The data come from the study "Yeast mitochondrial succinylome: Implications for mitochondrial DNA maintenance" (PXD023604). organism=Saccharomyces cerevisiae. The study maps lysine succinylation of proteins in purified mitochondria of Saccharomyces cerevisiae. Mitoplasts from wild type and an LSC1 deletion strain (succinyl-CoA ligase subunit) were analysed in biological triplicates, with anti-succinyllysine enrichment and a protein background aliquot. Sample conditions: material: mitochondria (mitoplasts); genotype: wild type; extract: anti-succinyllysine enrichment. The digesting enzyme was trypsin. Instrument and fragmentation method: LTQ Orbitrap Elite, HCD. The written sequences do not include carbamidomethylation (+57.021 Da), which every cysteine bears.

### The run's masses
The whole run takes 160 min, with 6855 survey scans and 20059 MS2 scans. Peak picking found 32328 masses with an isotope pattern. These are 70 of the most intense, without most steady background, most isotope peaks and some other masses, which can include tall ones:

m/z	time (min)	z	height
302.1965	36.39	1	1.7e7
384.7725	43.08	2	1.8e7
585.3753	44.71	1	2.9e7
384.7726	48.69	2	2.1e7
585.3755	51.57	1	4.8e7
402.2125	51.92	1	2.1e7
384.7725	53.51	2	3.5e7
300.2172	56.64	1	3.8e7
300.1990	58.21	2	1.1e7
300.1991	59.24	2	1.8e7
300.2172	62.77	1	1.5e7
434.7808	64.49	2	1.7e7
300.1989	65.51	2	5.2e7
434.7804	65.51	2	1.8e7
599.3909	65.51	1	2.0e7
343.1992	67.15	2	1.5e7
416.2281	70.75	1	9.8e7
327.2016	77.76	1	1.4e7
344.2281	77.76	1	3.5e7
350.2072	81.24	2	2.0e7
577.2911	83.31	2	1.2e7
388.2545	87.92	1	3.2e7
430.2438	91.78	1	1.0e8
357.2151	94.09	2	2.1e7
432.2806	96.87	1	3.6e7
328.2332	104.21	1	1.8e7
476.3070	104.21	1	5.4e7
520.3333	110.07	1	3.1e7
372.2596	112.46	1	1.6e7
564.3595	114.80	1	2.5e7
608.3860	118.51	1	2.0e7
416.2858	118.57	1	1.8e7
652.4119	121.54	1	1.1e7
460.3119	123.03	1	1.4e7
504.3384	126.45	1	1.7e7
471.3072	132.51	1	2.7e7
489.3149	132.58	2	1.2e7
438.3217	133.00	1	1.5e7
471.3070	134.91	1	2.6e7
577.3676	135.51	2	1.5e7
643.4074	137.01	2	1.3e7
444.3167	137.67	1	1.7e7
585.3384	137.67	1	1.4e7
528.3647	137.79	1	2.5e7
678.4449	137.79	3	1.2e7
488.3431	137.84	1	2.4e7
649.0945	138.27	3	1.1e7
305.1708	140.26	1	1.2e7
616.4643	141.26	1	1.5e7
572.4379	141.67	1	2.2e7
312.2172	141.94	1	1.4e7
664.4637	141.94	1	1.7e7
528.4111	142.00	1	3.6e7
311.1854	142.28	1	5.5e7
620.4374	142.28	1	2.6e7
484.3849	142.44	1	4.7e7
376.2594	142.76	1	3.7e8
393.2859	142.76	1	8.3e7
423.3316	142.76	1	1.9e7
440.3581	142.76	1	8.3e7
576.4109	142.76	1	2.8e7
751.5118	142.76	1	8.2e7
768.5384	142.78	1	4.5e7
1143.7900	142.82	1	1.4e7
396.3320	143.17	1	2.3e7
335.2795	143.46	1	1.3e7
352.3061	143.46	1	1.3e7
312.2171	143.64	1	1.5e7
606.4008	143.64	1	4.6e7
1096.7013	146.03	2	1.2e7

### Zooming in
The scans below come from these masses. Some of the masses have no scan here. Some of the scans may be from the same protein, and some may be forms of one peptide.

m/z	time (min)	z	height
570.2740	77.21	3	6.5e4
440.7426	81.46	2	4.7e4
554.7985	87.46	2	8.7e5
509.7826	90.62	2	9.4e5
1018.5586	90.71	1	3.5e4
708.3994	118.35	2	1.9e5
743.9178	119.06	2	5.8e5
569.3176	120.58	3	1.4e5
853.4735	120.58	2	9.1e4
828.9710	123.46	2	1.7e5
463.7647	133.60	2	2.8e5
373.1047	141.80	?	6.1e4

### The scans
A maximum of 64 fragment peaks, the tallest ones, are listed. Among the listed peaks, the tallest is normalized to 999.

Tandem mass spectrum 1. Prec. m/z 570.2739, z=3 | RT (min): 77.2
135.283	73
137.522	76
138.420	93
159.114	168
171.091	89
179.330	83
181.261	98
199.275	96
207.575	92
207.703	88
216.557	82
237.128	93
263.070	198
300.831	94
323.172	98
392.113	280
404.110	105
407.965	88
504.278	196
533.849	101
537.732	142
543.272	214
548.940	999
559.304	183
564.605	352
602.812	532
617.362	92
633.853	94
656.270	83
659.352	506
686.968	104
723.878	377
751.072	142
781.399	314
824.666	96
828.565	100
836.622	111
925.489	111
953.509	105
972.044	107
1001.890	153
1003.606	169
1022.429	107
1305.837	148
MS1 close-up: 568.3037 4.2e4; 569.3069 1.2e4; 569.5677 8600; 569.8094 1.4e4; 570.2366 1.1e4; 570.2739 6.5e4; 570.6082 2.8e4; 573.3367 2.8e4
Proposed peptide: M(+15.99)DELSEQDKLTVER
P(correct): 99%
Next best: none
Source protein: ATP synthase subunit beta, mitochondrial (ATP2, P00830)
Ion assignments: 263.070 (b2) | 392.113 (b3) | 504.278 (y4) | 548.940 (prec-CH4SO³⁺) | 559.304 (y9²⁺) | 564.605 (prec-NH3³⁺) | 602.812 (y10²⁺) | 617.362 (y5) | 659.352 (y11²⁺) | 723.878 (y12²⁺)

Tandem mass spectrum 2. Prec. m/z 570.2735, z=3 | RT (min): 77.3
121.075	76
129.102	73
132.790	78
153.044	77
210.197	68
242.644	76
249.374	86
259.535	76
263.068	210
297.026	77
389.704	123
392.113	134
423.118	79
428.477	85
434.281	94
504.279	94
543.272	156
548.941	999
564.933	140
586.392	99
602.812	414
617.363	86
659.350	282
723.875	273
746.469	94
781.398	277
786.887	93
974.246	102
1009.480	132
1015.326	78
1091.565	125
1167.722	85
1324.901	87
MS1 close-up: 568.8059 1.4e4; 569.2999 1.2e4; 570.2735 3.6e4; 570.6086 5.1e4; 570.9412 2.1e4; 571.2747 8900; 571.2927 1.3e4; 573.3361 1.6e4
Same precursor as scan 1 and at about the same time. Recurring here: that scan's b2, b3, y4, y5, y10²⁺, y11²⁺ and y12²⁺.
Proposed peptide: M(+15.99)DELSEQDKLTVER
P(correct): 90%
Next best: none
Source protein: ATP synthase subunit beta, mitochondrial (ATP2, P00830)
Ion assignments: 263.068 (b2) | 392.113 (b3) | 504.279 (y4) | 548.941 (prec-CH4SO³⁺) | 602.812 (y10²⁺) | 617.363 (y5) | 659.350 (y11²⁺) | 723.875 (y12²⁺) | 781.398 (y13²⁺)

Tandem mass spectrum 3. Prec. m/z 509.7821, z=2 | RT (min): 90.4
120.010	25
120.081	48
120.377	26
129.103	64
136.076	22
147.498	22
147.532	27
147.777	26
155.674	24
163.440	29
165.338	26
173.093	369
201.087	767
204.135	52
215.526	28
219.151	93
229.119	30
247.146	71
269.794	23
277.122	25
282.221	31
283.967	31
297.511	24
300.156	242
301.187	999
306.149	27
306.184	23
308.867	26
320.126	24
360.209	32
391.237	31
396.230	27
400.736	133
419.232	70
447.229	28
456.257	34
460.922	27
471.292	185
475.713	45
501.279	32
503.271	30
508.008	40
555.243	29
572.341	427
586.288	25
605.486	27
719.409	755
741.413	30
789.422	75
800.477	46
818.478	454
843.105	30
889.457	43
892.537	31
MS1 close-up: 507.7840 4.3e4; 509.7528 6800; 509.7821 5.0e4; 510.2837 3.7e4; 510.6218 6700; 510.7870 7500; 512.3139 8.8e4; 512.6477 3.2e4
Proposed peptide: AEVFTGIPGK
P(correct): 99%
Next best: none
Source protein: ATP synthase subunit beta, mitochondrial (ATP2, P00830)
Ion assignments: 120.081 (imm(F)) | 129.103 (y1-H2O) | 173.093 (a2) | 201.087 (b2) | 204.135 (y2) | 219.151 (internal-VF-CO) | 229.119 (internal-EV) | 247.146 (internal-VF) | 300.156 (b3) | 301.187 (y3) | 360.209 (y7²⁺) | 400.736 (y8-H2O²⁺) | 419.232 (a4) | 447.229 (b4) | 471.292 (y5) | 572.341 (y6) | 719.409 (y7) | 818.478 (y8)

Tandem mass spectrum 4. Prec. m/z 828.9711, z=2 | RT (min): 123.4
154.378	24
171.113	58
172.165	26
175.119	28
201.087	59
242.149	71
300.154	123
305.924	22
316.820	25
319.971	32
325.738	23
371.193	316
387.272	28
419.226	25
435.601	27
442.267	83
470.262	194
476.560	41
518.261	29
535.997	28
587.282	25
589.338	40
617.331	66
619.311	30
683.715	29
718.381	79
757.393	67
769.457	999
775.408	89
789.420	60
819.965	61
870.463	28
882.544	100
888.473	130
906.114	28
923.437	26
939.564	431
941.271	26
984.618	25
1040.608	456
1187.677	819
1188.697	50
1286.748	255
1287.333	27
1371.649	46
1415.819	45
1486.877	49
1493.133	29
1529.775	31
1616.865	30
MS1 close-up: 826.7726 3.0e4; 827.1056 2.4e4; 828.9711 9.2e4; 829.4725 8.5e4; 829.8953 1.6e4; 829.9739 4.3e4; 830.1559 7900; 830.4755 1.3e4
Proposed peptide: AVAEVFTGIPGK(+100.02)LVR
P(correct): 90%
Next best: none
Source protein: ATP synthase subunit beta, mitochondrial (ATP2, P00830)
Ion assignments: 171.113 (b2) | 175.119 (y1) | 201.087 (internal-AE) | 242.149 (b3) | 300.154 (internal-VAE) | 371.193 (b4) | 387.272 (y3) | 419.226 (internal-FTGI) | 442.267 (a5) | 470.262 (b5) | 589.338 (a6) | 617.331 (b6) | 718.381 (b7) | 757.393 (b8-H2O) | 769.457 (y6) | 819.965 (prec-H2O²⁺) | 882.544 (y7) | 939.564 (y8) | 1040.608 (y9) | 1187.677 (y10) | 1286.748 (y11)

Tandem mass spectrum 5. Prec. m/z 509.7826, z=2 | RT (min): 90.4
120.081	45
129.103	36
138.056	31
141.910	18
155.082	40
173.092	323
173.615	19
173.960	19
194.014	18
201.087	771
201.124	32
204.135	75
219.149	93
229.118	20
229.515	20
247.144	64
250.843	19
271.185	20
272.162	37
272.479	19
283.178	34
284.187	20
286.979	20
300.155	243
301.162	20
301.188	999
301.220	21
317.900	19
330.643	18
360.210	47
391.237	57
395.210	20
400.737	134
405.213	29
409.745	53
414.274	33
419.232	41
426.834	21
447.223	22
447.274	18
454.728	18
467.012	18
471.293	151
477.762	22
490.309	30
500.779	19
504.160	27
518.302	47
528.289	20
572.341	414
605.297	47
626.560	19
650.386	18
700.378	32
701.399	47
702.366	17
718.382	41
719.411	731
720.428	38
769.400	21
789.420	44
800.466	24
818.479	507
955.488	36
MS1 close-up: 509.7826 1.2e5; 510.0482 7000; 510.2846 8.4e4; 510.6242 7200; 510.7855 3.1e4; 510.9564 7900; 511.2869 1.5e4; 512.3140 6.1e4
The same precursor as scan 3 and at about the same time. Recurring here: that scan's b4, y2, y3, y5, y6, y7, y7²⁺ and y8.
Proposed peptide: AEVFTGIPGK
P(correct): 99%
Next best: none
Source protein: ATP synthase subunit beta, mitochondrial (ATP2, P00830)
Ion assignments: 120.081 (imm(F)) | 129.103 (y1-H2O) | 155.082 (internal-PG) | 173.092 (a2) | 201.087 (b2) | 201.124 (internal-EV-CO) | 204.135 (y2) | 219.149 (internal-VF-CO) | 229.118 (internal-EV) | 247.144 (internal-VF) | 272.162 (a3) | 283.178 (y3-H2O) | 300.155 (b3) | 301.188 (y3) | 360.210 (y7²⁺) | 400.737 (y8-H2O²⁺) | 405.213 (internal-VFTG) | 409.745 (y8²⁺) | 414.274 (y4) | 419.232 (a4) | 447.223 (b4) | 471.293 (y5) | 500.779 (prec-H2O²⁺) | 572.341 (y6) | 605.297 (b6) | 700.378 (b7-H2O) | 701.399 (y7-H2O) | 718.382 (b7) | 719.411 (y7) | 800.466 (y8-H2O) | 818.479 (y8)

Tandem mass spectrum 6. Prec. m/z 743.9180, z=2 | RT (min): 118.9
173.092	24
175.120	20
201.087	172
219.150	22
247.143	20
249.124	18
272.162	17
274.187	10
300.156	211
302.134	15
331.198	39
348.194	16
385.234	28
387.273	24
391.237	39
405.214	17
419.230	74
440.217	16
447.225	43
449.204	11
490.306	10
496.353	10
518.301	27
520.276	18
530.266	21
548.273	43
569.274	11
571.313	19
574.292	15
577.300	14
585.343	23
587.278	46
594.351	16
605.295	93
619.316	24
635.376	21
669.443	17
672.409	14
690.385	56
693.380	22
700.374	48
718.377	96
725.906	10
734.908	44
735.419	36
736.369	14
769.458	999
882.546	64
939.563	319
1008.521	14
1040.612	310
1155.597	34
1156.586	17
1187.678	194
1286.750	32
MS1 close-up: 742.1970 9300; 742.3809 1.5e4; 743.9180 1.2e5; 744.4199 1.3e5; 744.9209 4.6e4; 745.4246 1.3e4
Relative to scan 4, the neutral mass is about 170.11 Da lighter. The peaks in common include scan 4's y1, y3, y6, y7, y8, y9, y10 and y11. Shifted by that mass: that scan's b4 to 201.087 (b2 here), b5 to 300.156 (b3 here), b6 to 447.225 (b4 here), b7 to 548.273 (b5 here).
Proposed peptide: AEVFTGIPGK(+100.02)LVR
P(correct): 90%
Next best: none
Source protein: ATP synthase subunit beta, mitochondrial (ATP2, P00830)
Ion assignments: 173.092 (a2) | 175.120 (y1) | 201.087 (b2) | 219.150 (internal-VF-CO) | 247.143 (internal-VF) | 249.124 (internal-FT) | 272.162 (a3) | 274.187 (y2) | 300.156 (b3) | 348.194 (internal-VFT) | 385.234 (y6²⁺) | 387.273 (y3) | 405.214 (internal-VFTG) | 419.230 (a4) | 447.225 (b4) | 520.276 (a5) | 530.266 (b5-H2O) | 548.273 (b5) | 577.300 (a6) | 585.343 (y10-H2O²⁺) | 587.278 (b6-H2O) | 594.351 (y10²⁺) | 605.295 (b6) | 672.409 (y5) | 690.385 (a7) | 700.374 (b7-H2O) | 718.377 (b7) | 734.908 (prec-H2O²⁺) | 769.458 (y6) | 882.546 (y7) | 939.563 (y8) | 1040.612 (y9) | 1187.678 (y10) | 1286.750 (y11)

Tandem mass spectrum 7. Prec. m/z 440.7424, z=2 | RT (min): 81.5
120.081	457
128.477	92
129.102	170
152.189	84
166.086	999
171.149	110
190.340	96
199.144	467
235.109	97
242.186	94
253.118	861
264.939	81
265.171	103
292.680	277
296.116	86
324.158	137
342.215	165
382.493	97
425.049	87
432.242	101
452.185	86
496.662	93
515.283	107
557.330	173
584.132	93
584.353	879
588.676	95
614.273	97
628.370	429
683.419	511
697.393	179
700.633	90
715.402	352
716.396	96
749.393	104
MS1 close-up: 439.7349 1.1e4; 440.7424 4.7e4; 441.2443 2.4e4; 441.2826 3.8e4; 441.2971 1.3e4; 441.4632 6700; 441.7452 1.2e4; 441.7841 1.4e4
Proposed peptide: LKDTVASF
P(correct): 95%
Next best: none
Source protein: ATP synthase subunit beta, mitochondrial (ATP2, P00830)
Ion assignments: 120.081 (imm(F)) | 166.086 (y1) | 235.109 (y2-H2O) | 242.186 (b2) | 253.118 (y2) | 324.158 (y3) | 557.330 (b5) | 628.370 (b6) | 697.393 (b7-H2O) | 715.402 (b7) | 749.393 (y7-H2O)

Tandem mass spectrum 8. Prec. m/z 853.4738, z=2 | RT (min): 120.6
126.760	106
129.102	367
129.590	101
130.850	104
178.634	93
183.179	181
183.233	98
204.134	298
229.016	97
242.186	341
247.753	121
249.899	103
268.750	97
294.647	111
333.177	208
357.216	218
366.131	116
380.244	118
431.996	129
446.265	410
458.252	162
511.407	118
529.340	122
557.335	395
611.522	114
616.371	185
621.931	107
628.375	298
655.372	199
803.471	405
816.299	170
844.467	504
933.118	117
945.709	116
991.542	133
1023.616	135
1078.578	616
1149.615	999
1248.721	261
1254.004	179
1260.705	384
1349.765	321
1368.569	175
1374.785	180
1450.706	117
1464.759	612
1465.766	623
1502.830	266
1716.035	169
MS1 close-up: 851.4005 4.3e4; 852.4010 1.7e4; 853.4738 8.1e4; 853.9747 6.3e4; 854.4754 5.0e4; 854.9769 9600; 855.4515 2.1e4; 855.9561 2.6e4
Relative to scan 7, this peptide measures about 825.46 Da heavier. The peaks in common include scan 7's b2, b5 and b6. Moved by the same mass: that scan's y1 to 991.542 (y8 here), y2 to 1078.578 (y9 here), y3 to 1149.615 (y10 here).
Proposed peptide: LKDTVASFK(+100.02)AVLEGK
P(correct): 99%
Next best: none
Source protein: ATP synthase subunit beta, mitochondrial (ATP2, P00830)
Ion assignments: 129.102 (y1-H2O) | 204.134 (y2) | 242.186 (b2) | 333.177 (y3) | 357.216 (b3) | 446.265 (y4) | 458.252 (b4) | 557.335 (b5) | 616.371 (y6) | 628.375 (b6) | 844.467 (y7) | 991.542 (y8) | 1078.578 (y9) | 1149.615 (y10) | 1260.705 (b11) | 1464.759 (y13) | 1465.766 (y13 13C) | 1502.830 (b13)

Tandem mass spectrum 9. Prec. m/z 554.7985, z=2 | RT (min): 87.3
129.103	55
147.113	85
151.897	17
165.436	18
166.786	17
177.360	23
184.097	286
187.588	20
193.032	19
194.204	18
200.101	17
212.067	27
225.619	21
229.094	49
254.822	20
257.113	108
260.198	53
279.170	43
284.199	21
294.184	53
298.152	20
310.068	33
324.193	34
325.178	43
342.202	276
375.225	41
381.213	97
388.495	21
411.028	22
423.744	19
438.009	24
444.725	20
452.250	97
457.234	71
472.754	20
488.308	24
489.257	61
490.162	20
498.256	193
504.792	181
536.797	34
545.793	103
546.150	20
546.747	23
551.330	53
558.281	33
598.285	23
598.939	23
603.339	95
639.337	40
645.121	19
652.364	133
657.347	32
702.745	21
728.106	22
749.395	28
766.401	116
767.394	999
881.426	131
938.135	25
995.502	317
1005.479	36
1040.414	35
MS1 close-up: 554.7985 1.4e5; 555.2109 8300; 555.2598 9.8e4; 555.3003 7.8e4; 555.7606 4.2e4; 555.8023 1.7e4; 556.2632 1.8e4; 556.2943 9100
Proposed peptide: LK(+100.02)DTVASFK
P(correct): 99%
Next best: none
Source protein: ATP synthase subunit beta, mitochondrial (ATP2, P00830)
Ion assignments: 129.103 (y1-H2O) | 147.113 (y1) | 294.184 (y2) | 324.193 (b2-H2O) | 325.178 (b2-NH3) | 342.202 (b2) | 381.213 (y3) | 452.250 (y4) | 457.234 (b3) | 489.257 (y8-H2O²⁺) | 498.256 (y8²⁺) | 545.793 (prec-H2O²⁺) | 558.281 (b4) | 639.337 (b5-H2O) | 652.364 (y6) | 657.347 (b5) | 767.394 (y7) | 995.502 (y8)
Looks chimeric with: NNDYDLDLK, charge 2, m/z 555.26; its peaks: 229.094 (b2) | 260.198 (y2) | 375.225 (y3) | 488.308 (y4) | 603.339 (y5) | 766.401 (y6) | 881.426 (y7)

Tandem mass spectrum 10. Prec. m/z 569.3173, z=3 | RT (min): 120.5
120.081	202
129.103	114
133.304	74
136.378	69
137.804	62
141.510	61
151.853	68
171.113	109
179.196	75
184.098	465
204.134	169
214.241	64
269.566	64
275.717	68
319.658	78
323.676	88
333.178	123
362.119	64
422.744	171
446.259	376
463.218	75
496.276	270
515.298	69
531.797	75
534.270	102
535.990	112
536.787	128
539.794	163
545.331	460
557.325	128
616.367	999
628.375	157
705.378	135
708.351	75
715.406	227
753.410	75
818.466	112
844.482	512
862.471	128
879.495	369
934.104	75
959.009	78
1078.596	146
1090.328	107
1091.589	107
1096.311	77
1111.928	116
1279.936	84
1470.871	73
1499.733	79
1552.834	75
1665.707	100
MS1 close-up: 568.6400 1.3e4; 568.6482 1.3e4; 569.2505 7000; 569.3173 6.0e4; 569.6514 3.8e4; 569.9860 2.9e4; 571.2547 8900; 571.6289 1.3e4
Same neutral mass as scan 8, in a different charge state and at about the same time. Recurring here: scan 8's b5, b6, y2, y3, y4, y6, y7 and y9.
Proposed peptide: LKDTVASFK(+100.02)AVLEGK
P(correct): 99%
Next best: none
Source protein: ATP synthase subunit beta, mitochondrial (ATP2, P00830)
Ion assignments: 120.081 (imm(F)) | 129.103 (y1-H2O) | 171.113 (internal-VA) | 204.134 (y2) | 333.178 (y3) | 422.744 (y7²⁺) | 446.259 (y4) | 463.218 (internal-SFK(+100.02)) | 496.276 (y8²⁺) | 536.787 (b9-H2O²⁺) | 539.794 (y9²⁺) | 545.331 (y5) | 557.325 (b5) | 616.367 (y6) | 628.375 (b6) | 715.406 (b7) | 844.482 (y7) | 862.471 (b8) | 1078.596 (y9)

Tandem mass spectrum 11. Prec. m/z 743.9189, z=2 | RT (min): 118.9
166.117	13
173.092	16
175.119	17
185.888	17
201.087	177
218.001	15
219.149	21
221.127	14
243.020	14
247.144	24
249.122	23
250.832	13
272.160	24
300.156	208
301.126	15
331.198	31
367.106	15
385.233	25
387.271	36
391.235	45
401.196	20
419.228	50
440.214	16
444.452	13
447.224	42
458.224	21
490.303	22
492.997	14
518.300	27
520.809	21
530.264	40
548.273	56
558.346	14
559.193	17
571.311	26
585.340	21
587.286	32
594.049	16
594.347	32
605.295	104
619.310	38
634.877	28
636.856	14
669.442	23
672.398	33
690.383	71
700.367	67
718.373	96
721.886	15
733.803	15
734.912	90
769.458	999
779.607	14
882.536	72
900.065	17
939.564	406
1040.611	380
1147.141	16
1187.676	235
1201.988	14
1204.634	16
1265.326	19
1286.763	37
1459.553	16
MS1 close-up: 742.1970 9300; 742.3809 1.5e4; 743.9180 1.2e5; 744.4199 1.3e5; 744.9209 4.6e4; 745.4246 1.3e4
The same precursor as scan 6 and at about the same time. Shared peaks include that scan's y5, y6, y6²⁺, y7, y8, y9, y10 and y10²⁺.
Proposed peptide: AEVFTGIPGK(+100.02)LVR
P(correct): 90%
Next best: none
Source protein: ATP synthase subunit beta, mitochondrial (ATP2, P00830)
Ion assignments: 173.092 (a2) | 175.119 (y1) | 201.087 (b2) | 219.149 (internal-VF-CO) | 221.127 (internal-FT-CO) | 247.144 (internal-VF) | 249.122 (internal-FT) | 272.160 (a3) | 300.156 (b3) | 385.233 (y6²⁺) | 387.271 (y3) | 419.228 (a4) | 447.224 (b4) | 520.809 (y9²⁺) | 530.264 (b5-H2O) | 548.273 (b5) | 585.340 (y10-H2O²⁺) | 587.286 (b6-H2O) | 594.347 (y10²⁺) | 605.295 (b6) | 634.877 (y11-H2O²⁺) | 672.398 (y5) | 690.383 (a7) | 700.367 (b7-H2O) | 718.373 (b7) | 734.912 (prec-H2O²⁺) | 769.458 (y6) | 882.536 (y7) | 939.564 (y8) | 1040.611 (y9) | 1187.676 (y10)

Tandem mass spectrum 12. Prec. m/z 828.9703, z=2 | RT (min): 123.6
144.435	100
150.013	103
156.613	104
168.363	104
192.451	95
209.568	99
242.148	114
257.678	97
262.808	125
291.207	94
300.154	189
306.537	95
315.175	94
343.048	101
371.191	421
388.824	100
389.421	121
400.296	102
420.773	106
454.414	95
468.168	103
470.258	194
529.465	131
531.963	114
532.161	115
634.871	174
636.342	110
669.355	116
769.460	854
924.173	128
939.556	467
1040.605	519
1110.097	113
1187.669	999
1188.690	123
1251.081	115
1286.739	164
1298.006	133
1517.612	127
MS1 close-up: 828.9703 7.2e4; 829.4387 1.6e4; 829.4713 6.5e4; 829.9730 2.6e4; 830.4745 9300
Proposed peptide: AVAEVFTGIPGK(+100.02)LVR
P(correct): 40%
Next best: none of these - 60%
Source protein: ATP synthase subunit beta, mitochondrial (ATP2, P00830), if the peptide is right
Ion assignments: 242.148 (b3) | 300.154 (internal-VAE) | 371.191 (b4) | 470.258 (b5) | 634.871 (y11-H2O²⁺) | 939.556 (y8) | 1040.605 (y9) | 1187.669 (y10) | 1286.739 (y11)

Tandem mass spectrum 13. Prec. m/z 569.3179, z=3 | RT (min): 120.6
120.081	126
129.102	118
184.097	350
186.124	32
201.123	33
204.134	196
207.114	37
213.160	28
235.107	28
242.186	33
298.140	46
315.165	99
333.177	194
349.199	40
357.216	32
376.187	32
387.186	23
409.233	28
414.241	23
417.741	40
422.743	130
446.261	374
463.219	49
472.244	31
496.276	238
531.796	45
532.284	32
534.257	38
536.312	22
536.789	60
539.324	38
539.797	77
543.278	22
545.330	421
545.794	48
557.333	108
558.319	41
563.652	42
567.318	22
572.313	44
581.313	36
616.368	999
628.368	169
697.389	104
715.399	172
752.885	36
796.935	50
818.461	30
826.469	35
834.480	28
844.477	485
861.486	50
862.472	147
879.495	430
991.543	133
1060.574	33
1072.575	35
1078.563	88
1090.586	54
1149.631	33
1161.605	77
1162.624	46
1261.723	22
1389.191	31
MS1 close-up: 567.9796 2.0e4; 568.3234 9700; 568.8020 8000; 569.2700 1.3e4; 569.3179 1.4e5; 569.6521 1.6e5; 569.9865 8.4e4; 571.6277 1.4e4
The same neutral mass as scan 8, at another charge and at about the same time. The peaks in common include scan 8's y2, y3, y4, y6, y7, y8, y9 and y10.
Proposed peptide: LKDTVASFK(+100.02)AVLEGK
P(correct): 99%
Next best: none
Source protein: ATP synthase subunit beta, mitochondrial (ATP2, P00830)
Ion assignments: 120.081 (imm(F)) | 129.102 (y1-H2O) | 186.124 (y2-H2O) | 201.123 (internal-TV) | 204.134 (y2) | 207.114 (internal-SF-CO) | 213.160 (internal-VL) | 235.107 (internal-SF) | 242.186 (b2) | 315.165 (y3-H2O) | 333.177 (y3) | 349.199 (b7-H2O²⁺) | 357.216 (b3) | 376.187 (internal-FK(+100.02)) | 387.186 (internal-DTVA) | 422.743 (y7²⁺) | 446.261 (y4) | 463.219 (internal-SFK(+100.02)) | 496.276 (y8²⁺) | 534.257 (internal-ASFK(+100.02)) | 536.789 (b9-H2O²⁺) | 539.324 (b5-H2O) | 539.797 (y9²⁺) | 545.330 (y5) | 545.794 (b9²⁺) | 557.333 (b5) | 563.652 (prec-NH3³⁺) | 572.313 (b10-H2O²⁺) | 581.313 (b10²⁺) | 616.368 (y6) | 628.368 (b6) | 697.389 (b7-H2O) | 715.399 (b7) | 796.935 (y14²⁺) | 826.469 (y7-H2O) | 844.477 (y7) | 862.472 (b8) | 991.543 (y8) | 1060.574 (y9-H2O) | 1072.575 (b9-H2O) | 1078.563 (y9) | 1090.586 (b9) | 1149.631 (y10) | 1161.605 (b10)

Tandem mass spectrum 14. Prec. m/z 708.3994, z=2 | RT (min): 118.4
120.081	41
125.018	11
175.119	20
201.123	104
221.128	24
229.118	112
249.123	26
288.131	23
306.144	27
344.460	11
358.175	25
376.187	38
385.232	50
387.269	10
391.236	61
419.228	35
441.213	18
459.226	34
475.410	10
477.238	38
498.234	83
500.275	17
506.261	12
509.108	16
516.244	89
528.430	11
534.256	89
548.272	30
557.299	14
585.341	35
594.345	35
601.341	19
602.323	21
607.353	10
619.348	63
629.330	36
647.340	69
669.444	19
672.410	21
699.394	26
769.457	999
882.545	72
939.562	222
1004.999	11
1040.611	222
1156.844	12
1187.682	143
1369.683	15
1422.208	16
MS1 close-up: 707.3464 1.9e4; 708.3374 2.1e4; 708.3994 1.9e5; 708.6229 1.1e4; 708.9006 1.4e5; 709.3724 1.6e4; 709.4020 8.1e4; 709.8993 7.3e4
Relative to scan 6, the neutral mass is about 71.04 Da lighter. Shared peaks include that scan's y5, y6, y6²⁺, y7, y8, y9, y10 and y10²⁺. Moved by the same mass: that scan's b3 to 229.118 (b2 here), b4 to 376.187 (b3 here), b5 to 477.238 (b4 here), b6 to 534.256 (b5 here), b7 to 647.340 (b6 here).
Proposed peptide: EVFTGIPGK(+100.02)LVR
P(correct): 90%
Next best: none
Source protein: ATP synthase subunit beta, mitochondrial (ATP2, P00830)
Ion assignments: 120.081 (imm(F)) | 175.119 (y1) | 201.123 (a2) | 221.128 (internal-FT-CO) | 229.118 (b2) | 249.123 (internal-FT) | 306.144 (internal-FTG) | 358.175 (b3-H2O) | 376.187 (b3) | 385.232 (y6²⁺) | 387.269 (y3) | 419.228 (internal-FTGI) | 459.226 (b4-H2O) | 477.238 (b4) | 506.261 (b9-H2O²⁺) | 516.244 (b5-H2O) | 534.256 (b5) | 585.341 (y10-H2O²⁺) | 594.345 (y10²⁺) | 619.348 (a6) | 629.330 (b6-H2O) | 647.340 (b6) | 672.410 (y5) | 699.394 (prec-H2O²⁺) | 769.457 (y6) | 882.545 (y7) | 939.562 (y8) | 1040.611 (y9) | 1187.682 (y10)

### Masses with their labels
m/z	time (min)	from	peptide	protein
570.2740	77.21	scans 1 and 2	M(+15.99)DELSEQDKLTVER	ATP2
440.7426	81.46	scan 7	LKDTVASF	ATP2
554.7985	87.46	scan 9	LK(+100.02)DTVASFK	ATP2
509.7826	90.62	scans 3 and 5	AEVFTGIPGK	ATP2
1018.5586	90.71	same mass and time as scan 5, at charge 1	AEVFTGIPGK	ATP2
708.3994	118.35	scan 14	EVFTGIPGK(+100.02)LVR	ATP2
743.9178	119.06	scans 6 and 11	AEVFTGIPGK(+100.02)LVR	ATP2
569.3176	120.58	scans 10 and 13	LKDTVASFK(+100.02)AVLEGK	ATP2
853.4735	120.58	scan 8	LKDTVASFK(+100.02)AVLEGK	ATP2
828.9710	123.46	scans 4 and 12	AVAEVFTGIPGK(+100.02)LVR	ATP2
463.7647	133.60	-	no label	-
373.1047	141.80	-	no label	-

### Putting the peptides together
- Scans 1, 2, 3, 4, 5, 6, 7, 8, 9, 10, 11, 13 and 14: 8 peptides of ATP synthase subunit beta, mitochondrial (ATP2, P00830). These scans cover residues 426-439 and 452-481 of its 511 residues. Scan 12 may belong here too.